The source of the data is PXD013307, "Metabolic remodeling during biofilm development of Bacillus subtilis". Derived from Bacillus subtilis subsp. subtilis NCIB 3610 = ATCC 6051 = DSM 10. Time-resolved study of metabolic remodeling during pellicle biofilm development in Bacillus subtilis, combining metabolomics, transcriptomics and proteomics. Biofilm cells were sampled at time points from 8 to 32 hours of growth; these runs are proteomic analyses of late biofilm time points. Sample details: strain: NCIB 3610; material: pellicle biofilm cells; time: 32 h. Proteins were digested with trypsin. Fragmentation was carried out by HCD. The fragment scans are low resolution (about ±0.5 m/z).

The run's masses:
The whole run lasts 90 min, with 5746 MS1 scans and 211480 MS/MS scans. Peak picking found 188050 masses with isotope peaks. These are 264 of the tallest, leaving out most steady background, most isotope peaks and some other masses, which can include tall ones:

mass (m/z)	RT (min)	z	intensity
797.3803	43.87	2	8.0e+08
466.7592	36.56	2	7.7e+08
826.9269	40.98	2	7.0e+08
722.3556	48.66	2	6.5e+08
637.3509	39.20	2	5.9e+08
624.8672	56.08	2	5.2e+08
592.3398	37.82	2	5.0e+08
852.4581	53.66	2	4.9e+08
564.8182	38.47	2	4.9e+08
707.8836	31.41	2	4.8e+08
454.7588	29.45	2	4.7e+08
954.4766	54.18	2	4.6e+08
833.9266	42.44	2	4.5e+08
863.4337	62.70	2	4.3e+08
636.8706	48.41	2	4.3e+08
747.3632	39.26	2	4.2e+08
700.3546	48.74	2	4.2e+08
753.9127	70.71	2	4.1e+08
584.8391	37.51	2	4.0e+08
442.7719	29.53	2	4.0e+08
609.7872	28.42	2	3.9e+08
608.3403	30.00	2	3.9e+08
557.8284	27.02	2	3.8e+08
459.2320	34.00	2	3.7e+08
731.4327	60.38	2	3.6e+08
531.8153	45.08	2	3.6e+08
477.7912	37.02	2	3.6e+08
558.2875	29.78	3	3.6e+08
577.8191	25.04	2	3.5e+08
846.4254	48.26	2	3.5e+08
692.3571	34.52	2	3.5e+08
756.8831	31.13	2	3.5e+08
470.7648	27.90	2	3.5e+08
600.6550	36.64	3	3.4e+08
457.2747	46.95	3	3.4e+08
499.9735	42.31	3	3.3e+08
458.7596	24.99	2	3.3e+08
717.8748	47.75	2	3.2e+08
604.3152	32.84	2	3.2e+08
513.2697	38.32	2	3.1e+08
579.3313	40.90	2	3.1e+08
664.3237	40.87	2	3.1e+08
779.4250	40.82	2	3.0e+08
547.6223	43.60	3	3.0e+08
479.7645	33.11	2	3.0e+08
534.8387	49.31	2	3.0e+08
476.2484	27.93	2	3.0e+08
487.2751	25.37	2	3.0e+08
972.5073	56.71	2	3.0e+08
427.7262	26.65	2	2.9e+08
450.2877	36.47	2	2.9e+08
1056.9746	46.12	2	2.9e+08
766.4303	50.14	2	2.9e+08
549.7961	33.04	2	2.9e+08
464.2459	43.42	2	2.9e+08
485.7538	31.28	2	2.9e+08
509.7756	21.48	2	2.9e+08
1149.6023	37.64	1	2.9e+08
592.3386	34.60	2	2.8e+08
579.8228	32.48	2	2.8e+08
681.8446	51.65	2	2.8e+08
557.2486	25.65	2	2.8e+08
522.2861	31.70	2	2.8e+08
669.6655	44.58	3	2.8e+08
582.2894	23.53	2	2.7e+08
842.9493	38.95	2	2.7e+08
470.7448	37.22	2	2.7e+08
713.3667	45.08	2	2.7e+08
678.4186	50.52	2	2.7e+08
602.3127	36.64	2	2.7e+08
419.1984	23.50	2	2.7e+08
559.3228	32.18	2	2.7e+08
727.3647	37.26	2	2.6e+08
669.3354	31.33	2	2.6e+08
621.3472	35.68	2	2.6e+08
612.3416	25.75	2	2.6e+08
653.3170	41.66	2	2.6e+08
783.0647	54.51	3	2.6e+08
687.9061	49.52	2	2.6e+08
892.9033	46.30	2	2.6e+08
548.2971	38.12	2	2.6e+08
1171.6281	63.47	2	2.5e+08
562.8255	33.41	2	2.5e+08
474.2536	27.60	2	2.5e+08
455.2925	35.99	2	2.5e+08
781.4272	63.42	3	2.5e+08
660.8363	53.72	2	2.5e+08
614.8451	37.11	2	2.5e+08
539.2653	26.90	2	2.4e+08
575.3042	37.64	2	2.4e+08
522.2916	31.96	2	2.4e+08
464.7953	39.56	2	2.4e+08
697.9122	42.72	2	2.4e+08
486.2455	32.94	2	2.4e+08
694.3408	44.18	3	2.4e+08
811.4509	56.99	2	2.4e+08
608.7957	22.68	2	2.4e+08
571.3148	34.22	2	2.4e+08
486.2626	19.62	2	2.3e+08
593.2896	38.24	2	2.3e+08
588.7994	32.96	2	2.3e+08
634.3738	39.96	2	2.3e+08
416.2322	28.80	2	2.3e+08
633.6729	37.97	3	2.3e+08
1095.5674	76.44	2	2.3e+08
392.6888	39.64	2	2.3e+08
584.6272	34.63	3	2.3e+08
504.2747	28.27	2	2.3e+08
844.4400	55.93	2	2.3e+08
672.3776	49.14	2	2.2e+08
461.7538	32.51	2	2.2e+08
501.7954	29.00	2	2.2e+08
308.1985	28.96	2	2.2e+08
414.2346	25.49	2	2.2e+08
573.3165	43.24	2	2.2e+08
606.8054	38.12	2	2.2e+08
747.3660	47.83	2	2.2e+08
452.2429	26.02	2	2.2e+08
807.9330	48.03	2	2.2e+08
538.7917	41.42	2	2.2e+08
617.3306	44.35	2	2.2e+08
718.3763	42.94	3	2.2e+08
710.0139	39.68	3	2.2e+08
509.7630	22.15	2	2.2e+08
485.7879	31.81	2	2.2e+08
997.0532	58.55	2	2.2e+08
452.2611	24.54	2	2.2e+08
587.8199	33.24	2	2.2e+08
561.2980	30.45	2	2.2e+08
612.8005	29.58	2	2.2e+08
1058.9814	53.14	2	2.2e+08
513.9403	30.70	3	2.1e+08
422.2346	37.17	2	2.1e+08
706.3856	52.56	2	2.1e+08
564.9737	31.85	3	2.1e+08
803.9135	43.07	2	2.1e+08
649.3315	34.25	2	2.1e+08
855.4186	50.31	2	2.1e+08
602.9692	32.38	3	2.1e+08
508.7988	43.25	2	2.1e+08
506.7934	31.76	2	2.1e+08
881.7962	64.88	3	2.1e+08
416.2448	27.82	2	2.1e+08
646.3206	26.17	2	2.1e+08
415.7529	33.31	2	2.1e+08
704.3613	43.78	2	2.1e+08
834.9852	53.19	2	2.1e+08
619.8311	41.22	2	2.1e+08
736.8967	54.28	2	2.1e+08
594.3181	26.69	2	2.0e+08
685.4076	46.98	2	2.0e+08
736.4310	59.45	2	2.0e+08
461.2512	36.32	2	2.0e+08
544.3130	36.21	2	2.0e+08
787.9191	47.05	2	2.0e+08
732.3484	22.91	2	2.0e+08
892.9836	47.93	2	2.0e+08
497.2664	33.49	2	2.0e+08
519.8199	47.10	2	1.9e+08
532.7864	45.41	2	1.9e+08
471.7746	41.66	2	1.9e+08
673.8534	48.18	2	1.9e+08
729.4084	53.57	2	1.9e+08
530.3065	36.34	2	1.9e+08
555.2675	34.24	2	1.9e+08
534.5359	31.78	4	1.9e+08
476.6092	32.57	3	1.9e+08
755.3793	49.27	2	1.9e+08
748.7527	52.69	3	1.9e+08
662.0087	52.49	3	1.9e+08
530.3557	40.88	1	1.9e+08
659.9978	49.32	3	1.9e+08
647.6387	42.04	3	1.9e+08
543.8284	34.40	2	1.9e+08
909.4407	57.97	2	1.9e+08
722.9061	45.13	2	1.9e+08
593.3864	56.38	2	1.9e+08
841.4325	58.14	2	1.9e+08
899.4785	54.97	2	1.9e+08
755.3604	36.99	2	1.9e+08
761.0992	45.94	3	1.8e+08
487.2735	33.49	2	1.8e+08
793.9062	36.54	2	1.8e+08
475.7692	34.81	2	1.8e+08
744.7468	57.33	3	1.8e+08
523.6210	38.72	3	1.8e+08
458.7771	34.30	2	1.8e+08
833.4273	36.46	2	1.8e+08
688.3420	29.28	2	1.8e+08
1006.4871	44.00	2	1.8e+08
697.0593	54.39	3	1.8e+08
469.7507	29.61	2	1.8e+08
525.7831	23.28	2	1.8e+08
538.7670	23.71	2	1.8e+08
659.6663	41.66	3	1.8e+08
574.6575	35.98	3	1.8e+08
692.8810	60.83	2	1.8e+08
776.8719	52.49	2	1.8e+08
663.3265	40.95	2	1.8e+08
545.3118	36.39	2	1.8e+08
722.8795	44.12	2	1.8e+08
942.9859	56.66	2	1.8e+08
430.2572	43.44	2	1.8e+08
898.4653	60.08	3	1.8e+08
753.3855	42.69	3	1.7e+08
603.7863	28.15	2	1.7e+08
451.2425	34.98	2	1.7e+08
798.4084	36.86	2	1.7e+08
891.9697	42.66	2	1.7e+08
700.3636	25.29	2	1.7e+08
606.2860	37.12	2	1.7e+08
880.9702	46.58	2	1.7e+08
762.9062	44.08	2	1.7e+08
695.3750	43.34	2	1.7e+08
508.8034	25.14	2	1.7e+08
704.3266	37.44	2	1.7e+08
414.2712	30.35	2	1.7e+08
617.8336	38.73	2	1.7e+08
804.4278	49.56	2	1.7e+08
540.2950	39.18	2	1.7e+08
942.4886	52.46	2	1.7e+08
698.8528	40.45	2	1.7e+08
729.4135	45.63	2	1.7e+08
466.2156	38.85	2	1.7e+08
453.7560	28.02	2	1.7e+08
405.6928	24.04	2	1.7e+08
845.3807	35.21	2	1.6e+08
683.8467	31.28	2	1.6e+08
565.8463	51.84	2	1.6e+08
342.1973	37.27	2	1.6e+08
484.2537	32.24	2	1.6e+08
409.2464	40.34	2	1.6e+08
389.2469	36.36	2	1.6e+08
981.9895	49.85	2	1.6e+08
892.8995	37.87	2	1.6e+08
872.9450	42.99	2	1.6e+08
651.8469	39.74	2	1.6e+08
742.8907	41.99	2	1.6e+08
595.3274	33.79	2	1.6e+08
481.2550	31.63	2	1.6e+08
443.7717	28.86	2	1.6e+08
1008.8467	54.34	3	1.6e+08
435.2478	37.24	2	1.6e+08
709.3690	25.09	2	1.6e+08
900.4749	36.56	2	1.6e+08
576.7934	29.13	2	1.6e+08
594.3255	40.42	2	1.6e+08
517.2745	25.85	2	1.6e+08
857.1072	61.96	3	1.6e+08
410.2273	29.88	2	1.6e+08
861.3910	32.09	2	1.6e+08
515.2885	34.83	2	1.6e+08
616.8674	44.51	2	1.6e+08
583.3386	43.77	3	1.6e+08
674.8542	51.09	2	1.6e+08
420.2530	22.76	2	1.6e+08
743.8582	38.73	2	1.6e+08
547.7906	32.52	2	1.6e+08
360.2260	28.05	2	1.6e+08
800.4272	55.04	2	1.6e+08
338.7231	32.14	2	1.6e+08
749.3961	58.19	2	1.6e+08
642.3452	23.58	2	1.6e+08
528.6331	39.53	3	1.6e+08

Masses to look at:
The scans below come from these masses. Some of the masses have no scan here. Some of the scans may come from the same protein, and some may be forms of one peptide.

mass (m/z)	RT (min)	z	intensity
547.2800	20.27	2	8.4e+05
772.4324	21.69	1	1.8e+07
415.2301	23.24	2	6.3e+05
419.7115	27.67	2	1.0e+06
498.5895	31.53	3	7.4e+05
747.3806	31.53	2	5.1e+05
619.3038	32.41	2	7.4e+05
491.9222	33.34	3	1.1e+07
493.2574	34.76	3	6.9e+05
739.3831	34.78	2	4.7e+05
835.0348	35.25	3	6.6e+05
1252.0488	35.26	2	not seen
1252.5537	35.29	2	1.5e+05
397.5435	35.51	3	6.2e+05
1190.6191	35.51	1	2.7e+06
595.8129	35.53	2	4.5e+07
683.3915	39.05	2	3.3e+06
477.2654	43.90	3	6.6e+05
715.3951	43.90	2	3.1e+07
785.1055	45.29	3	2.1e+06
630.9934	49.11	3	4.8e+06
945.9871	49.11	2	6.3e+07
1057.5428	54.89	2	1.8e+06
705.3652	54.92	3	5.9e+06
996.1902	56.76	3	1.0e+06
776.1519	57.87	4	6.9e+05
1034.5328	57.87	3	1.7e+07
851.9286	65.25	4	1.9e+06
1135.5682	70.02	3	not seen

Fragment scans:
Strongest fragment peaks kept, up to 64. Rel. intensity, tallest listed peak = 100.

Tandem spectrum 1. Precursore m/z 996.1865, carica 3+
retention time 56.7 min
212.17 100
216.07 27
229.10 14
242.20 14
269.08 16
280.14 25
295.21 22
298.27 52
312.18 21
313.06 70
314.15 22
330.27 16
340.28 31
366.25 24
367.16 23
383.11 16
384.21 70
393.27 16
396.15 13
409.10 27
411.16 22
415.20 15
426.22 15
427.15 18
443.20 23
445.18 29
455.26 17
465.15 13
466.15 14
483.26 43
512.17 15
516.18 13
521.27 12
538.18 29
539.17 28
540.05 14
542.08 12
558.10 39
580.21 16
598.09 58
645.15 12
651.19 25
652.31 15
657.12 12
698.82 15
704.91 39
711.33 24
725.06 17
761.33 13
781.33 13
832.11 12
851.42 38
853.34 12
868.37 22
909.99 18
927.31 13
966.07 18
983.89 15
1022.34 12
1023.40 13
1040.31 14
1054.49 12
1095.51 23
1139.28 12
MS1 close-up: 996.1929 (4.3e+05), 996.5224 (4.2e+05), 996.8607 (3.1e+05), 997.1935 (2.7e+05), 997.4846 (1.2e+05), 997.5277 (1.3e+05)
Hits:
- PNTAVDISEIKPVTLPTDEDSILEYVK [99%]
Explained peaks: 212.17 (b2); 229.10 (y2-NH3); 313.06 (b3); 384.21 (b4); 409.10 (y3); 426.22 (y7 2+); 465.15 (b5-H2O); 466.15 (b5-NH3); 483.26 (b5); 538.18 (y4); 580.21 (b6-H2O); 598.09 (b6); 651.19 (y5); 704.91 (y12 2+); 711.33 (b7); 761.33 (y13 2+); 851.42 (y7); 909.99 (y16 2+); 927.31 (b9); 1023.40 (b10-NH3); 1040.31 (b10); 1095.51 (y9)

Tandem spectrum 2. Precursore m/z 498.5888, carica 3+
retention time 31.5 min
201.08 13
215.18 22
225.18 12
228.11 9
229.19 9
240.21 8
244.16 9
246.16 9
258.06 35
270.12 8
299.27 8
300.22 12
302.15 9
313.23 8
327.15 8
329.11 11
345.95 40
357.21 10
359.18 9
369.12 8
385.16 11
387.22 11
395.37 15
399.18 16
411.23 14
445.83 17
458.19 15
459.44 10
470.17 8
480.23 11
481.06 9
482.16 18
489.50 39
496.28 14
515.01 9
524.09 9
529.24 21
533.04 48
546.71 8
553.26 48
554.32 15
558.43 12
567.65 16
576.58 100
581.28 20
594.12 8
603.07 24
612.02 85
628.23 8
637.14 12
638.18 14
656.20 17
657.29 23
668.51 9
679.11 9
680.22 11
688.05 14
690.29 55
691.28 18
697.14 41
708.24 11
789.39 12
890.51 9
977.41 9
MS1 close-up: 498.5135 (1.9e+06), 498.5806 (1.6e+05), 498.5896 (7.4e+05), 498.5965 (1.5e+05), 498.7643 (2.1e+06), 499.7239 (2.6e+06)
Hits:
- M[Oxidation]RGFEAEGAAAIVR [99%]
Explained peaks: 329.11 (y7 2+); 369.12 (y3-H2O); 387.22 (y3); 458.19 (y4); 529.24 (y5); 637.14 (b5); 657.29 (y7); 690.29 (b6-H2O); 691.28 (b6-H2O 13C); 708.24 (b6)

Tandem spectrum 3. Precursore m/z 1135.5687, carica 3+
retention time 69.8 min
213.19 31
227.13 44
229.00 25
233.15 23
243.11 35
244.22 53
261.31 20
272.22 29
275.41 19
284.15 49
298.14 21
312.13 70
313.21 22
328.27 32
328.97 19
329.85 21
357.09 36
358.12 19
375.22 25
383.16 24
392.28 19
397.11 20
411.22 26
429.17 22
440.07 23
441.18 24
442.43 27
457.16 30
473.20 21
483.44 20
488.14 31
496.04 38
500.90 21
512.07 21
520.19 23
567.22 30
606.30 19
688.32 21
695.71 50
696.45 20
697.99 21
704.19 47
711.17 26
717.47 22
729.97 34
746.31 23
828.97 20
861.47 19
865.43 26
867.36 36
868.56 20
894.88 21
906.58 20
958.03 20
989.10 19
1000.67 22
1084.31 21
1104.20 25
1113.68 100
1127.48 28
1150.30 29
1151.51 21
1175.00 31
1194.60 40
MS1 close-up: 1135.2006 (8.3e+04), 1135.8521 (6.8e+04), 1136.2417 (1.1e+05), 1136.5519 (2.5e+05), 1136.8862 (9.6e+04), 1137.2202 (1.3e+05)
Hits:
- TAAFEVC[Carbamidomethyl]EQLGEAPDVLAIPVGNAGNITAYWK [60%]
- anything else [40%]
Explained peaks: 244.22 (b3); 284.15 (y4 2+); 496.04 (y3); 520.19 (b5); 567.22 (y4); 1194.60 (y11)

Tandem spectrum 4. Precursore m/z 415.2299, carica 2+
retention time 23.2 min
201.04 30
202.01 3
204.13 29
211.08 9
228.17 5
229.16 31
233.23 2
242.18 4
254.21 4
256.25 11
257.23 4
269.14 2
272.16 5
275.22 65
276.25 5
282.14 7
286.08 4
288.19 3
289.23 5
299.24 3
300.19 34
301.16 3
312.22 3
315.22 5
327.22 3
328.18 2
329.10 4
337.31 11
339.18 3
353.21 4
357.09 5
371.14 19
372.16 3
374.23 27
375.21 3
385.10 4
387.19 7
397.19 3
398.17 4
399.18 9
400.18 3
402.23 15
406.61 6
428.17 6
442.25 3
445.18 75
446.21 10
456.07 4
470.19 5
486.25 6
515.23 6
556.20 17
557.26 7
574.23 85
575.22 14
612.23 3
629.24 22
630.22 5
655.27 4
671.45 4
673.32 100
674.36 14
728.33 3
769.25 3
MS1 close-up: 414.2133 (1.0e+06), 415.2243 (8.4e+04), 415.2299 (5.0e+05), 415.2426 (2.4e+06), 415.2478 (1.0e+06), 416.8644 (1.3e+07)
Hits:
- AENILNR [90%]
Explained peaks: 201.04 (b2); 289.23 (y2); 402.23 (y3); 428.17 (b4); 515.23 (y4); 629.24 (y5); 630.22 (y5 13C); 655.27 (b6)

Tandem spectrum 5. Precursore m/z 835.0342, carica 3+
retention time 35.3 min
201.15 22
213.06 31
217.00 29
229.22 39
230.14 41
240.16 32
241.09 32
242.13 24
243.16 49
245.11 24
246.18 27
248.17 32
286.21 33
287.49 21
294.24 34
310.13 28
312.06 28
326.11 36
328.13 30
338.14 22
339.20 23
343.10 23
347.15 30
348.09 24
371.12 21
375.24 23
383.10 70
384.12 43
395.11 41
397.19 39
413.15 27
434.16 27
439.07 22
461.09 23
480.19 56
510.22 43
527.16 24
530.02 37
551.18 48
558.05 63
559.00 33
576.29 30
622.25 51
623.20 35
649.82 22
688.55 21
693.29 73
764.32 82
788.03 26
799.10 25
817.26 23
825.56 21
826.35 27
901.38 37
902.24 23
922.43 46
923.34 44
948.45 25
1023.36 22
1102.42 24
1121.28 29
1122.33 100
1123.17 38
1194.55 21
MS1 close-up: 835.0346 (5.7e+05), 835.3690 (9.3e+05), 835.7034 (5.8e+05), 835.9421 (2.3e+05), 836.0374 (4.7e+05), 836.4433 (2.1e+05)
Hits:
- EEGNDTIMC[Carbamidomethyl]ASTGNTSAAAAAYAAR [90%]
Explained peaks: 246.18 (y2); 347.15 (y7 2+); 413.15 (b4-NH3); 480.19 (y4); 527.16 (b5-H2O); 551.18 (y5); 622.25 (y6); 693.29 (y7); 764.32 (y8); 922.43 (y10); 1023.36 (y11); 1121.28 (b10); 1194.55 (y13)

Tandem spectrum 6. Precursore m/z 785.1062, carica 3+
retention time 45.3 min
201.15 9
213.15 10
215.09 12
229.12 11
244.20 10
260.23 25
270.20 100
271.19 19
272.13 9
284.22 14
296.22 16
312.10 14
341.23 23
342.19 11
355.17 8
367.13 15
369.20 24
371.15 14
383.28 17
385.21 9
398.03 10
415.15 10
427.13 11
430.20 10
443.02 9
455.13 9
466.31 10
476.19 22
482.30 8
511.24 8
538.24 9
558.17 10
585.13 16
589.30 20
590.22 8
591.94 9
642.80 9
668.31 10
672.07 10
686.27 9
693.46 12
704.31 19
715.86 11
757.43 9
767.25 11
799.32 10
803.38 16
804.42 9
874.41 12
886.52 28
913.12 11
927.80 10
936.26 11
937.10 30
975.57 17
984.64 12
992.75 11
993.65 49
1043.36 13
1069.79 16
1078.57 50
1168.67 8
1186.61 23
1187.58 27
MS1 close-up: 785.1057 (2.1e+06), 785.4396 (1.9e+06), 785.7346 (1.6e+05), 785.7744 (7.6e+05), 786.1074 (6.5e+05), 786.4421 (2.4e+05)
Hits:
- VVAVLTGNGLKDPNTAVDISEIK [99%]
Explained peaks: 260.23 (y2); 270.20 (b3); 341.23 (a4); 369.20 (b4); 371.15 (y3-H2O); 476.19 (y4); 482.30 (b5); 589.30 (y5); 590.22 (y5 13C); 704.31 (y6); 715.86 (y13 2+); 803.38 (y7); 804.42 (y7 13C); 874.41 (y8); 975.57 (y9); 1078.57 (y21 2+); 1186.61 (y11)

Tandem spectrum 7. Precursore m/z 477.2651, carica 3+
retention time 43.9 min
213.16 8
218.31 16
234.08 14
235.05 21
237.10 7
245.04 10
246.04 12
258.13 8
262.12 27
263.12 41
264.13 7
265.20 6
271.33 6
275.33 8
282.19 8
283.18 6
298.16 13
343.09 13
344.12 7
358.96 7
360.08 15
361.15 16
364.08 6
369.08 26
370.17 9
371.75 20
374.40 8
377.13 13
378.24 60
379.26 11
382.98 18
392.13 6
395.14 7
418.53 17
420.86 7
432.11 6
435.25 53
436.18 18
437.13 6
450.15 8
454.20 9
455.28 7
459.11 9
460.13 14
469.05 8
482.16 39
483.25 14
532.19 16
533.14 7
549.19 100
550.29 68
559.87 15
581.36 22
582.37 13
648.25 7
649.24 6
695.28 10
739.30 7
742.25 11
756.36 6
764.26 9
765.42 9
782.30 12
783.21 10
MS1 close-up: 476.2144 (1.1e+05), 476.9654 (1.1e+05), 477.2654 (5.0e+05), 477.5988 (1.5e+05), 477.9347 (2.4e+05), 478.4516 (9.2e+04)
Hits:
- SPIALVNSVNPYR [99%]
Explained peaks: 218.31 (y3 2+); 275.33 (y4 2+); 298.16 (b3); 369.08 (b4); 370.17 (b4 13C); 435.25 (y3); 436.18 (y3 13C); 482.16 (b5); 483.25 (b5 13C); 532.19 (y4-NH3); 549.19 (y4); 581.36 (b6); 648.25 (y5); 695.28 (b7); 782.30 (b8)

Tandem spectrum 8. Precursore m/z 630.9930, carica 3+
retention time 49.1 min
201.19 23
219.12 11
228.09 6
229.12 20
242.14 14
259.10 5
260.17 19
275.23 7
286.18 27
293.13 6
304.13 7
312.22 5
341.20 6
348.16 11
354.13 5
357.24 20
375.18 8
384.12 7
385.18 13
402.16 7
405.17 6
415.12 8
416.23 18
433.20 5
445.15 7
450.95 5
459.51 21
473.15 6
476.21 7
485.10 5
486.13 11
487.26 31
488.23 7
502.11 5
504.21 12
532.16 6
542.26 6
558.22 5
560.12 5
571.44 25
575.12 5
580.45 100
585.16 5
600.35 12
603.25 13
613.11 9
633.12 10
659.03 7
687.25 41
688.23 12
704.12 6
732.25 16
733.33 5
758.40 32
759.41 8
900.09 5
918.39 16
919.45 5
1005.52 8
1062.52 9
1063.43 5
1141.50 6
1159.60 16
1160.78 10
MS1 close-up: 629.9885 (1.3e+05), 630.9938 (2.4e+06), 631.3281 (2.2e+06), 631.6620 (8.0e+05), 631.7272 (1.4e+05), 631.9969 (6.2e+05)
Hits:
- VEGVFAEPGSC[Carbamidomethyl]ASIAGVLK [99%]
Explained peaks: 229.12 (b2); 242.14 (y2-H2O); 260.17 (y2); 286.18 (b3); 341.20 (y3-H2O); 385.18 (b4); 415.12 (b8 2+); 416.23 (y4); 459.51 (y9 2+); 487.26 (y5); 488.23 (y5 13C); 504.21 (a5); 532.16 (b5); 558.22 (b11-H2O 2+); 571.44 (y12-H2O 2+); 580.45 (y12 2+); 585.16 (b6-H2O); 600.35 (y6); 603.25 (b6); 687.25 (y7); 688.23 (y7 13C); 732.25 (b7); 733.33 (b7 13C); 758.40 (y8); 759.41 (y8 13C); 918.39 (y9); 919.45 (y9 13C); 1005.52 (y10); 1062.52 (y11); 1063.43 (y11 13C); 1159.60 (y12); 1160.78 (y12 13C)

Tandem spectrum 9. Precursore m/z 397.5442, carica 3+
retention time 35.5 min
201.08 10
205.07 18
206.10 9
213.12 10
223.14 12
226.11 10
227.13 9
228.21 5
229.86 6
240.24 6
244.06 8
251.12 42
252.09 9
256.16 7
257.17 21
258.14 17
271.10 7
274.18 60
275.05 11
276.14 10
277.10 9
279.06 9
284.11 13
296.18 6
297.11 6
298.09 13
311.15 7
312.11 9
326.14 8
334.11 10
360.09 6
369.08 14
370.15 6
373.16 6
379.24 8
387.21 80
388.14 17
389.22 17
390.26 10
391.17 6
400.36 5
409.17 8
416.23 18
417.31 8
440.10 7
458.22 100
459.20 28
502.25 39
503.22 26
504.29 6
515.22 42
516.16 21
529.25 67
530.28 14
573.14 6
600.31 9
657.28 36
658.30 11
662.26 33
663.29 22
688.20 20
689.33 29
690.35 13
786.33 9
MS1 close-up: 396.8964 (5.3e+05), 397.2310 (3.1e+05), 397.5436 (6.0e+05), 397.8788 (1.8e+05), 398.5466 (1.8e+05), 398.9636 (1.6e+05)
Against scan 2, the neutral mass is about 303.13 Da lighter. The peaks in common include scan 2's y3, y4, y5 and y7. Shifted by that mass: scan 2's b5 to 334.11 (b3 here).
Hits:
- GFEAEGAAAIVR [99%]
Explained peaks: 205.07 (b2); 256.16 (y2-H2O); 274.18 (y2); 296.18 (b6 2+); 334.11 (b3); 387.21 (y3); 388.14 (y3 13C); 458.22 (y4); 529.25 (y5); 530.28 (y5 13C); 573.14 (b6-H2O); 600.31 (y6); 657.28 (y7); 658.30 (y7 13C); 662.26 (b7); 786.33 (y8 or b9-H2O)

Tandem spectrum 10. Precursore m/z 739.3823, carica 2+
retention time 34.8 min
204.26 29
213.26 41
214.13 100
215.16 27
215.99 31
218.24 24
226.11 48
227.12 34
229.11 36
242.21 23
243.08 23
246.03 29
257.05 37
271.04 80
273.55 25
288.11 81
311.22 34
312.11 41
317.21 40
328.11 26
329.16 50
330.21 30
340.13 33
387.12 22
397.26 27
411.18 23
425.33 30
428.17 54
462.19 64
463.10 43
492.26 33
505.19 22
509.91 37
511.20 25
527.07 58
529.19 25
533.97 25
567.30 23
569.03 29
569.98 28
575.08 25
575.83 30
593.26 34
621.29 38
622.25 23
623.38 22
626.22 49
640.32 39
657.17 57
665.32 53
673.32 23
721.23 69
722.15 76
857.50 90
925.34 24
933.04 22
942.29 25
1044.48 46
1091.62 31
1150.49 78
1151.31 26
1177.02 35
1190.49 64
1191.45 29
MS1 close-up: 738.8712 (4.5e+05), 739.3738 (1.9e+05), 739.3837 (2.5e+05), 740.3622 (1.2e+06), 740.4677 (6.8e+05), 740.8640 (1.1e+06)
Against scan 2, the neutral mass is about 15.99 Da lighter. Shared peaks include that scan's y3, y5 and y7 2+. Moved by the same mass: scan 2's b5 to 621.29.
Hits:
- MRGFEAEGAAAIVR [99%]
Explained peaks: 288.11 (b2); 317.21 (a3); 328.11 (b3-NH3); 329.16 (y7 2+); 387.12 (y3); 411.18 (b7 2+); 492.26 (b4); 529.19 (y5); 567.30 (y11 2+); 593.26 (a5); 621.29 (b5); 857.50 (y9); 1190.49 (y12); 1191.45 (y12 13C)

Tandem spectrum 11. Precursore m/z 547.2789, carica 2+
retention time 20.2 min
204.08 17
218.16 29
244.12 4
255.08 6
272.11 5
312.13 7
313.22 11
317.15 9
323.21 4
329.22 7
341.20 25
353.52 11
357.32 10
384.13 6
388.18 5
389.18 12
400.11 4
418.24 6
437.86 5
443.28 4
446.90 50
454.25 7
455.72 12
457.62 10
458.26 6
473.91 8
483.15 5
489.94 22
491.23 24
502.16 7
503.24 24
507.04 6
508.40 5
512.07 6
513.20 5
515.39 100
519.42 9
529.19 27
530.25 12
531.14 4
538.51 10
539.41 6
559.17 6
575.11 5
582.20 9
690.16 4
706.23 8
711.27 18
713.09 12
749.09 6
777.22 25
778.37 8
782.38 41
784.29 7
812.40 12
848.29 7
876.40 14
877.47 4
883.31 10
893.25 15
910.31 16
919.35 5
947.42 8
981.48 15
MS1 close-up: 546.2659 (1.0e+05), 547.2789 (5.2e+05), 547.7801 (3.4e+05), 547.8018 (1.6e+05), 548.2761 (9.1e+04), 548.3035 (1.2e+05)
Hits:
- DRGM[Oxidation]VMAVAK [80%]
- DRGMVM[Oxidation]AVAK [20%]
These differ only in where the modification sits.
Explained peaks for the leading candidate: 218.16 (y2); 244.12 (a2); 255.08 (b2-NH3); 272.11 (b2); 312.13 (b3-NH3); 317.15 (y3); 329.22 (b3); 388.18 (y4); 389.18 (b7 2+); 458.26 (b4-H2O); 489.94 (y9 2+); 519.42 (y5); 538.51 (parent-H2O 2+); 575.11 (b5); 706.23 (b6); 777.22 (b7); 778.37 (b7 13C); 876.40 (b8); 877.47 (b8 13C); 947.42 (b9)

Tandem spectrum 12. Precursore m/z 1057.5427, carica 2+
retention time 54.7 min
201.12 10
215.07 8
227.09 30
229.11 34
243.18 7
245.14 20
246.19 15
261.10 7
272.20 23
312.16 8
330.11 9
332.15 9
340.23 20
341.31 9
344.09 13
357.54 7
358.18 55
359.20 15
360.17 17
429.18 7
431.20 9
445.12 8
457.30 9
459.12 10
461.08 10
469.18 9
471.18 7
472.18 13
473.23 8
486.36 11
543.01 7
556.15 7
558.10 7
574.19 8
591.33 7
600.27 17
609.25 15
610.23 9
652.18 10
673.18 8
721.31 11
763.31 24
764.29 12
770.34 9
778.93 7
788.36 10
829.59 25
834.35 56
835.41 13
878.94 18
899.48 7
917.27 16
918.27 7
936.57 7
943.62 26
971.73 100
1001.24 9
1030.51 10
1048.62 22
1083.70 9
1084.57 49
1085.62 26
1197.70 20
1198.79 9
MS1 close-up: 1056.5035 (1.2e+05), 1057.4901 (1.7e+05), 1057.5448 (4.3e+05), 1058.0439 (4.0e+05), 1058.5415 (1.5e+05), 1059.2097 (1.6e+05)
Hits:
- IDEVTDDEILHAYQLIAR [99%]
Explained peaks: 201.12 (a2); 229.11 (b2); 330.11 (a3); 340.23 (b3-H2O); 358.18 (b3); 429.18 (a4); 457.30 (b4); 472.18 (y4); 543.01 (y9 2+); 558.10 (b5); 600.27 (y5); 673.18 (b6); 721.31 (y12 2+); 763.31 (y6); 764.29 (y6 13C); 770.34 (b7-H2O); 778.93 (y13 2+); 788.36 (b7); 829.59 (y14 2+); 834.35 (y7); 835.41 (y7 13C); 899.48 (b8-H2O); 917.27 (b8); 918.27 (b8 13C); 943.62 (y16 2+); 971.73 (y8); 1001.24 (y17 2+); 1030.51 (b9); 1048.62 (parent-H2O 2+); 1084.57 (y9); 1085.62 (y9 13C); 1197.70 (y10); 1198.79 (y10 13C)

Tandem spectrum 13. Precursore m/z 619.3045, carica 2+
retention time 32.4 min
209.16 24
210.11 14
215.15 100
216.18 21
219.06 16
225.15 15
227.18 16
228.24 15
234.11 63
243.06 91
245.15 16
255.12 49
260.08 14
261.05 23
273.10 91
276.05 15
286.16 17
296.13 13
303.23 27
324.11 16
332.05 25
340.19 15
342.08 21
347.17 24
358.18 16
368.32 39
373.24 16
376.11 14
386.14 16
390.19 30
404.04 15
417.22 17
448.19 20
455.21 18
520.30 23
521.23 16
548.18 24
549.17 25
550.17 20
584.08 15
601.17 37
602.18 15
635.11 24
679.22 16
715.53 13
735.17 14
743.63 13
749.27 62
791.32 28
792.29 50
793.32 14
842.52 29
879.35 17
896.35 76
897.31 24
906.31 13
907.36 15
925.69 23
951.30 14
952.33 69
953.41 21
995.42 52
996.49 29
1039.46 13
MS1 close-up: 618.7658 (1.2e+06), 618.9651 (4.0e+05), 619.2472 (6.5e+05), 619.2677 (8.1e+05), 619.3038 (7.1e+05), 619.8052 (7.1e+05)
Hits:
- EIVFNNMSQR [99%]
Explained peaks: 215.15 (a2); 225.15 (b2-H2O); 243.06 (b2); 303.23 (y2); 324.11 (b3-H2O); 342.08 (b3); 390.19 (y3); 521.23 (y4); 635.11 (y5); 749.27 (y6); 879.35 (y7-NH3); 896.35 (y7); 897.31 (y7 13C); 995.42 (y8); 996.49 (y8 13C)

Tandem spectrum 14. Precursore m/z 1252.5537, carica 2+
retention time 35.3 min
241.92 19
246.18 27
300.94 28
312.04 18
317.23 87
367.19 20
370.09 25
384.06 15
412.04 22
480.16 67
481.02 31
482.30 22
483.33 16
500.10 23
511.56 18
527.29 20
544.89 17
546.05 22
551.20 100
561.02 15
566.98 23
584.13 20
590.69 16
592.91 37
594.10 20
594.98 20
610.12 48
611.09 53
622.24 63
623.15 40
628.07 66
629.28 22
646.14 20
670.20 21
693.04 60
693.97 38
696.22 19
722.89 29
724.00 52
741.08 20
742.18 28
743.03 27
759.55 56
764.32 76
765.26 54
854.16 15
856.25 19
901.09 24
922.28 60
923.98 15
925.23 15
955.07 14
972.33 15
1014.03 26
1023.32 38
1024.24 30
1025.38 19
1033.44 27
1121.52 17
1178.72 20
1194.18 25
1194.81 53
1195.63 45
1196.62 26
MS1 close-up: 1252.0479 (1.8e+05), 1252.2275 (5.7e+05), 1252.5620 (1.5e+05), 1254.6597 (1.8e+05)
Hits:
- EEGNDTIMC[Carbamidomethyl]ASTGNTSAAAAAYAAR with an M+1 precursor [95%]
Explained peaks: 246.18 (y2); 317.23 (y3); 412.04 (b4-H2O); 480.16 (y4); 544.89 (b5); 551.20 (y5); 622.24 (y6); 628.07 (b6-H2O); 646.14 (b6); 693.04 (y7); 741.08 (b7-H2O); 742.18 (b7-NH3); 764.32 (y8); 922.28 (y10); 1023.32 (y11); 1024.24 (y11 13C); 1033.44 (b9-NH3); 1121.52 (b10)

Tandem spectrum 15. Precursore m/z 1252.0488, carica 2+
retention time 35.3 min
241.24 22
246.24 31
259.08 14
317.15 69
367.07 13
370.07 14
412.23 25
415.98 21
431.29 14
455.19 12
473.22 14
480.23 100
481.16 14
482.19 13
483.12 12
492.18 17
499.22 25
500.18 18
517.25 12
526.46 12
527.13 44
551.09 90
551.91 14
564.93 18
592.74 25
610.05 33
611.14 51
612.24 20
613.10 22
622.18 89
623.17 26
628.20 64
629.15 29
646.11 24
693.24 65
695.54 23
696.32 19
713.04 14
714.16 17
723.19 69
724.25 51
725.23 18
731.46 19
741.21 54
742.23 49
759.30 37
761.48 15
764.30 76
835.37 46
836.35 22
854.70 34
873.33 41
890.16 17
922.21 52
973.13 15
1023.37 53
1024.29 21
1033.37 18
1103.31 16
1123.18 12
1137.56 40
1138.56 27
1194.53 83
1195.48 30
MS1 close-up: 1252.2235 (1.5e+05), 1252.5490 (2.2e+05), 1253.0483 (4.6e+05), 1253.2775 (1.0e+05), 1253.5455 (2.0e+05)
Same neutral mass as scan 5, in a different charge state and at about the same time. The peaks in common include that scan's y4, y5, y6, y7, y8, y10, y11 and y13.
Hits:
- EEGNDTIMC[Carbamidomethyl]ASTGNTSAAAAAYAAR [99%]
Explained peaks: 246.24 (y2); 259.08 (b2); 317.15 (y3); 412.23 (b4-H2O); 480.23 (y4); 481.16 (y4 13C); 517.25 (a5); 527.13 (b5-H2O); 551.09 (y5); 551.91 (y5 13C); 622.18 (y6); 623.17 (y6 13C); 628.20 (b6-H2O); 646.11 (b6); 693.24 (y7); 741.21 (b7-H2O); 759.30 (b7); 764.30 (y8); 835.37 (y9); 836.35 (y9 13C); 873.33 (b8-NH3 or y18 2+); 890.16 (b8); 922.21 (y10); 1023.37 (y11); 1024.29 (y11 13C); 1033.37 (b9-NH3); 1103.31 (b10-H2O); 1123.18 (y23 2+); 1137.56 (y12); 1138.56 (y12 13C); 1194.53 (y13); 1195.48 (y13 13C)

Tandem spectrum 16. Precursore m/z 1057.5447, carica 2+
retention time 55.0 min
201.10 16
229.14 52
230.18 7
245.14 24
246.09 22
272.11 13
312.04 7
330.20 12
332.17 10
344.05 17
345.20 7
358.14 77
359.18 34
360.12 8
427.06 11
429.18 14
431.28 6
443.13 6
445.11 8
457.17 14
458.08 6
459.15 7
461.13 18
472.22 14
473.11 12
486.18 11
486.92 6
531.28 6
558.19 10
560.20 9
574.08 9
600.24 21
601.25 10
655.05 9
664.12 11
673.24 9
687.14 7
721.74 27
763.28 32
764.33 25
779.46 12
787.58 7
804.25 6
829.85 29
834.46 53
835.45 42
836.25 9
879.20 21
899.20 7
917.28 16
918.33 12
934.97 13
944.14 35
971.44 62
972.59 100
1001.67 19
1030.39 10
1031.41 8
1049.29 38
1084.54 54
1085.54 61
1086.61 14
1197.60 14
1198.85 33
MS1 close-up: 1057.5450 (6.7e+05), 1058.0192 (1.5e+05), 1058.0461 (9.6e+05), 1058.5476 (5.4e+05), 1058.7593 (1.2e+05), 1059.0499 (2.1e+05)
The same precursor as scan 12 and at about the same time. Recurring here: scan 12's y4, y5, y6, y7, y8, y9, y10 and y14 2+.
Hits:
- IDEVTDDEILHAYQLIAR [99%]
Explained peaks: 201.10 (a2); 229.14 (b2); 246.09 (y2); 330.20 (a3); 358.14 (b3); 359.18 (y3); 360.12 (y3 13C); 429.18 (a4); 457.17 (b4); 472.22 (y4); 558.19 (b5); 600.24 (y5); 601.25 (y5 13C); 673.24 (b6); 763.28 (y6); 829.85 (y14 2+); 834.46 (y7); 899.20 (b8-H2O); 917.28 (b8); 971.44 (y8); 1030.39 (b9); 1031.41 (b9 13C); 1049.29 (parent-NH3 2+); 1084.54 (y9); 1197.60 (y10)

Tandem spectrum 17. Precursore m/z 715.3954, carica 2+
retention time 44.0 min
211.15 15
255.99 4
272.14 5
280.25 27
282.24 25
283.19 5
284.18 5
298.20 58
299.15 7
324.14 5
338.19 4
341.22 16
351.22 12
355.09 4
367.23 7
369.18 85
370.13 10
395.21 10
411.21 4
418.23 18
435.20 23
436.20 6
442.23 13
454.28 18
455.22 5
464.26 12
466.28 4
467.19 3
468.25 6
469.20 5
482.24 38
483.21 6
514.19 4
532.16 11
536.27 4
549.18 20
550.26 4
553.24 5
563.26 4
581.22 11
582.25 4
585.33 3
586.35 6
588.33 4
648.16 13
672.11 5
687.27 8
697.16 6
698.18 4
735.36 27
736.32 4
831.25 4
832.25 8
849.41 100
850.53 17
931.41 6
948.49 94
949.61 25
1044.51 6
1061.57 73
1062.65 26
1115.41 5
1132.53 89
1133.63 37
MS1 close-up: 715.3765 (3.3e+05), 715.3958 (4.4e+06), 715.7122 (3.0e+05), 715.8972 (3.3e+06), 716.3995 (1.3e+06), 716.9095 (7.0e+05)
The same neutral mass as scan 7, at another charge and at about the same time. Shared peaks include that scan's b3, b4, b5, b6, y3 and y4.
Hits:
- SPIALVNSVNPYR [99%]
Explained peaks: 280.25 (b3-H2O); 298.20 (b3); 338.19 (y2); 341.22 (a4); 351.22 (b4-H2O); 369.18 (b4); 370.13 (b4 13C); 418.23 (y3-NH3); 435.20 (y3); 436.20 (y3 13C); 454.28 (a5); 464.26 (b5-H2O); 482.24 (b5); 483.21 (b5 13C); 532.16 (y4-NH3); 549.18 (y4); 550.26 (y4 13C); 563.26 (b6-H2O); 581.22 (b6); 582.25 (b6 13C); 735.36 (y6); 736.32 (y6 13C); 849.41 (y7); 850.53 (y7 13C); 931.41 (y8-NH3); 948.49 (y8); 949.61 (y8 13C); 1044.51 (y9-NH3); 1061.57 (y9); 1062.65 (y9 13C); 1132.53 (y10); 1133.63 (y10 13C)

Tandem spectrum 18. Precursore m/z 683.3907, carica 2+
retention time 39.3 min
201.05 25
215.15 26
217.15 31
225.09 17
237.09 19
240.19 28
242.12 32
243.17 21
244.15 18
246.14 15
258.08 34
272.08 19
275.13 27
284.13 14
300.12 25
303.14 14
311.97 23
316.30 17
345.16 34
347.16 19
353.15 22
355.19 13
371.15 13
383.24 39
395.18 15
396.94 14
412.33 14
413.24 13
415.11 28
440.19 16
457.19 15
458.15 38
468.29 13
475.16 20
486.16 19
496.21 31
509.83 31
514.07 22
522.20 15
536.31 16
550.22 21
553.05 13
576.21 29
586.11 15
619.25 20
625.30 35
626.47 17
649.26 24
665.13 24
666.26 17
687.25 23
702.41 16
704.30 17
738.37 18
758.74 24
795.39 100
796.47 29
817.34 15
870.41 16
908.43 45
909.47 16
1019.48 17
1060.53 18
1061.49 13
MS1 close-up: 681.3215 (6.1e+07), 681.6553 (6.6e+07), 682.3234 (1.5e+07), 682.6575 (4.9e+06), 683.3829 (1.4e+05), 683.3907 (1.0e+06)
Hits:
- LSEQLGIELHVK [99%]
Explained peaks: 201.05 (b2); 246.14 (y2); 383.24 (y3); 440.19 (b4-H2O); 458.15 (b4); 496.21 (y4); 625.30 (y5); 626.47 (y5 13C); 738.37 (y6); 795.39 (y7); 796.47 (y7 13C); 870.41 (b8); 908.43 (y8); 909.47 (y8 13C); 1019.48 (y9-NH3)

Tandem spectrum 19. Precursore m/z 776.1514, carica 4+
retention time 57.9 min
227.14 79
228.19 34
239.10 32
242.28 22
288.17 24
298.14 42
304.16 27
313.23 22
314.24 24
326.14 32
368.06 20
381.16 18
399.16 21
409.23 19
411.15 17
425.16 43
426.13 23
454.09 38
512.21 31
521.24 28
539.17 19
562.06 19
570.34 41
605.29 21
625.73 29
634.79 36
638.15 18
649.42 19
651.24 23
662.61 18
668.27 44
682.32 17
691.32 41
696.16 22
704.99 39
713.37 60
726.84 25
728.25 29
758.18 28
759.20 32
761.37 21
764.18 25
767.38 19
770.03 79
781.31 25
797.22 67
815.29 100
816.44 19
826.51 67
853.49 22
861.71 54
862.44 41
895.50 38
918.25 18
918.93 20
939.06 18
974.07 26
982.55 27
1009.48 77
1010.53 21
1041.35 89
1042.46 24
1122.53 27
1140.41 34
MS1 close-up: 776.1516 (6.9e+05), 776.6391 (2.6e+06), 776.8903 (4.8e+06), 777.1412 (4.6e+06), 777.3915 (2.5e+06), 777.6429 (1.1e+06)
Compared with scan 1, the neutral mass is about 115.04 Da heavier. The peaks in common include that scan's y3, y5, y12 2+ and y13 2+. Shifted by that mass: scan 1's b6 to 713.37 (b7 here), b7 to 826.51 (b8 here).
Hits:
- DPNTAVDISEIKPVTLPTDEDSILEYVK [90%]
Explained peaks: 326.14 (y5 2+); 409.23 (y3); 411.15 (b4-NH3); 521.24 (y4-NH3); 651.24 (y5); 704.99 (y12 2+); 713.37 (b7); 761.37 (y13 2+); 797.22 (y21 3+); 826.51 (b8); 861.71 (y15 2+); 974.07 (y17 2+)

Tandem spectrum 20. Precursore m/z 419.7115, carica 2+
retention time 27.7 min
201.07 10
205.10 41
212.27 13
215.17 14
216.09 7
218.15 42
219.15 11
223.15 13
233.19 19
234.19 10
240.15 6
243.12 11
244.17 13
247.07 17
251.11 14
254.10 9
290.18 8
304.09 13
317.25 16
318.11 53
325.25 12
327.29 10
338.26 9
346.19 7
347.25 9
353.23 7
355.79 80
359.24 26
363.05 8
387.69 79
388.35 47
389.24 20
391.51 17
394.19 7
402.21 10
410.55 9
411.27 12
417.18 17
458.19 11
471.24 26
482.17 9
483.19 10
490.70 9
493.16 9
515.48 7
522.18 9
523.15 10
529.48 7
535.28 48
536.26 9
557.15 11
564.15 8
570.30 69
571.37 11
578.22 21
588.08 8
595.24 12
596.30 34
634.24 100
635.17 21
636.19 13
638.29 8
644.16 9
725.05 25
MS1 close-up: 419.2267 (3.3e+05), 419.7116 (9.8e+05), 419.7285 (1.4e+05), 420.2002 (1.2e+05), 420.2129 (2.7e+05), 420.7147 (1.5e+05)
Hits:
- GM[Oxidation]VM[Oxidation]AVAK [99%]
Explained peaks: 205.10 (b2); 218.15 (y2); 304.09 (b3); 317.25 (y3); 318.11 (y6 2+); 388.35 (y4); 522.18 (b5); 535.28 (y5); 536.26 (y5 13C); 634.24 (y6); 635.17 (y6 13C)

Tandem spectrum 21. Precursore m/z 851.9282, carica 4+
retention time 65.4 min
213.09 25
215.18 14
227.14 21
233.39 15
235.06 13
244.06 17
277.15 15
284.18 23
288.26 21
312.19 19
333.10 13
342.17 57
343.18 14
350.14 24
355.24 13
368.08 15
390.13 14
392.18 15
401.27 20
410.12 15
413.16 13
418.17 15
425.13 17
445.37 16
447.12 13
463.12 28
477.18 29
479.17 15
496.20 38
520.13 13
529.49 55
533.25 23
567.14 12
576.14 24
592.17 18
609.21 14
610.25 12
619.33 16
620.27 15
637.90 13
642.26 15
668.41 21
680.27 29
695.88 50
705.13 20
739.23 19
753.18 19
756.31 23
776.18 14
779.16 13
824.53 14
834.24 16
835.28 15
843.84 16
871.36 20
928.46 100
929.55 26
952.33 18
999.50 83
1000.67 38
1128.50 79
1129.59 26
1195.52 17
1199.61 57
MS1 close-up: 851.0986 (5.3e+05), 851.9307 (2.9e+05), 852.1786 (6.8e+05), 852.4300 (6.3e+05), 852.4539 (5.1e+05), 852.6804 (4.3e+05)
Hits:
- TAAFEVC[Carbamidomethyl]EQLGEAPDVLAIPVGNAGNITAYWK [90%]
Explained peaks: 244.06 (b3); 284.18 (y4 2+); 333.10 (y2); 496.20 (y3); 520.13 (b5); 567.14 (y4); 619.33 (b6); 668.41 (y5); 695.88 (y13 2+); 952.33 (y8); 1128.50 (y22 2+)

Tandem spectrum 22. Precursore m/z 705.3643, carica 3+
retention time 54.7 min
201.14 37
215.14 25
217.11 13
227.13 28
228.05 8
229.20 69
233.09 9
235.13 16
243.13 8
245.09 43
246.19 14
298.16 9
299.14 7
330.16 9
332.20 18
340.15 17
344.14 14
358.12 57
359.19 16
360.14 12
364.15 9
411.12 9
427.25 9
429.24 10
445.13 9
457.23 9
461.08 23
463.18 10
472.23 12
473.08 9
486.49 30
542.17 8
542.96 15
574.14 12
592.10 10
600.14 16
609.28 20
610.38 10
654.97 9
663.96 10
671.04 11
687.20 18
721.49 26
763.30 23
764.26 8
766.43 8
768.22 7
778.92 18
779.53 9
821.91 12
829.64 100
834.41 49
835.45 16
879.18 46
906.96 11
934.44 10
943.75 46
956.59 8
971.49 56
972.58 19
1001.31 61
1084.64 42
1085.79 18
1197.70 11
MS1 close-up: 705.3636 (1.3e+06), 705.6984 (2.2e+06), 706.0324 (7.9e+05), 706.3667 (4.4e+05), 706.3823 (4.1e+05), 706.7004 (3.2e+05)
Same neutral mass as scan 12, at another charge and at about the same time. The peaks in common include that scan's y9, y9 2+, y10, y12 2+, y13 2+, y14 2+, y16 2+ and y17 2+.
Hits:
- IDEVTDDEILHAYQLIAR [99%]
Explained peaks: 201.14 (a2); 229.20 (b2); 330.16 (a3); 340.15 (b3-H2O); 358.12 (b3); 457.23 (b4); 472.23 (y4); 486.49 (y8 2+); 542.96 (y9 2+); 600.14 (y5); 663.96 (y11 2+); 721.49 (y12 2+); 763.30 (y6); 764.26 (y6 13C); 778.92 (y13 2+); 821.91 (b14 2+); 829.64 (y14 2+); 834.41 (y7); 835.45 (y7 13C); 879.18 (y15 2+); 943.75 (y16 2+); 971.49 (y8); 972.58 (y8 13C); 1001.31 (y17 2+); 1084.64 (y9); 1085.79 (y9 13C); 1197.70 (y10)

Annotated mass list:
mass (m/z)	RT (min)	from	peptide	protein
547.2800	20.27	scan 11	DRGM[Oxidation]VMAVAK (site uncertain)	thrC
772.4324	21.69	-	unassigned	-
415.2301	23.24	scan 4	AENILNR	fliG
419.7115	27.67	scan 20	GM[Oxidation]VM[Oxidation]AVAK	thrC
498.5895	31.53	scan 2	M[Oxidation]RGFEAEGAAAIVR	thrC
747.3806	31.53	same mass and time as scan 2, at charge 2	M[Oxidation]RGFEAEGAAAIVR	thrC
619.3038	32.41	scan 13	EIVFNNMSQR	fliG
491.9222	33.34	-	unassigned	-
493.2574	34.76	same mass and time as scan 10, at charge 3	MRGFEAEGAAAIVR	thrC
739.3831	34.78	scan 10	MRGFEAEGAAAIVR	thrC
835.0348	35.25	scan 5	EEGNDTIMC[Carbamidomethyl]ASTGNTSAAAAAYAAR	thrC
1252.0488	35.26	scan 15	EEGNDTIMC[Carbamidomethyl]ASTGNTSAAAAAYAAR	thrC
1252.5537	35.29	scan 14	EEGNDTIMC[Carbamidomethyl]ASTGNTSAAAAAYAAR with an M+1 precursor	thrC
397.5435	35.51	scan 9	GFEAEGAAAIVR	thrC
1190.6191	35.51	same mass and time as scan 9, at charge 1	GFEAEGAAAIVR	thrC
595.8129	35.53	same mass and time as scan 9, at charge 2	GFEAEGAAAIVR	thrC
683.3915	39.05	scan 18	LSEQLGIELHVK	thrC
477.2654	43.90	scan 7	SPIALVNSVNPYR	thrC
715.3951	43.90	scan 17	SPIALVNSVNPYR	thrC
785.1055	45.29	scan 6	VVAVLTGNGLKDPNTAVDISEIK	thrC
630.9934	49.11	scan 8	VEGVFAEPGSC[Carbamidomethyl]ASIAGVLK	thrC
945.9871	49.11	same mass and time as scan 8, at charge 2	VEGVFAEPGSC[Carbamidomethyl]ASIAGVLK	thrC
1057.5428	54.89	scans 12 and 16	IDEVTDDEILHAYQLIAR	thrC
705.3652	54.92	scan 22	IDEVTDDEILHAYQLIAR	thrC
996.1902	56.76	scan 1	PNTAVDISEIKPVTLPTDEDSILEYVK	thrC
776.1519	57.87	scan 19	DPNTAVDISEIKPVTLPTDEDSILEYVK	thrC
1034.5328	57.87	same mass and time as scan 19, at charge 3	DPNTAVDISEIKPVTLPTDEDSILEYVK	thrC
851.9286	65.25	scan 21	TAAFEVC[Carbamidomethyl]EQLGEAPDVLAIPVGNAGNITAYWK	thrC
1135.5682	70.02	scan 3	TAAFEVC[Carbamidomethyl]EQLGEAPDVLAIPVGNAGNITAYWK (uncertain)	thrC, if the peptide is right

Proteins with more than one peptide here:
- Scans 1, 2, 5, 6, 7, 8, 9, 10, 11, 12, 14, 15, 16, 17, 18, 19, 20, 21 and 22: 13 peptides of Threonine synthase (thrC, P04990). These scans cover residues 37-48, 60-69, 72-96, 146-158, 164-195, 211-224, 260-296 and 309-347 of its 352 residues. Scan 3 may belong here too.
- Scans 4 and 13: 2 peptides of Flagellar motor switch protein FliG (fliG, P23448). These scans cover residues 95-101 and 277-286 of its 338 residues.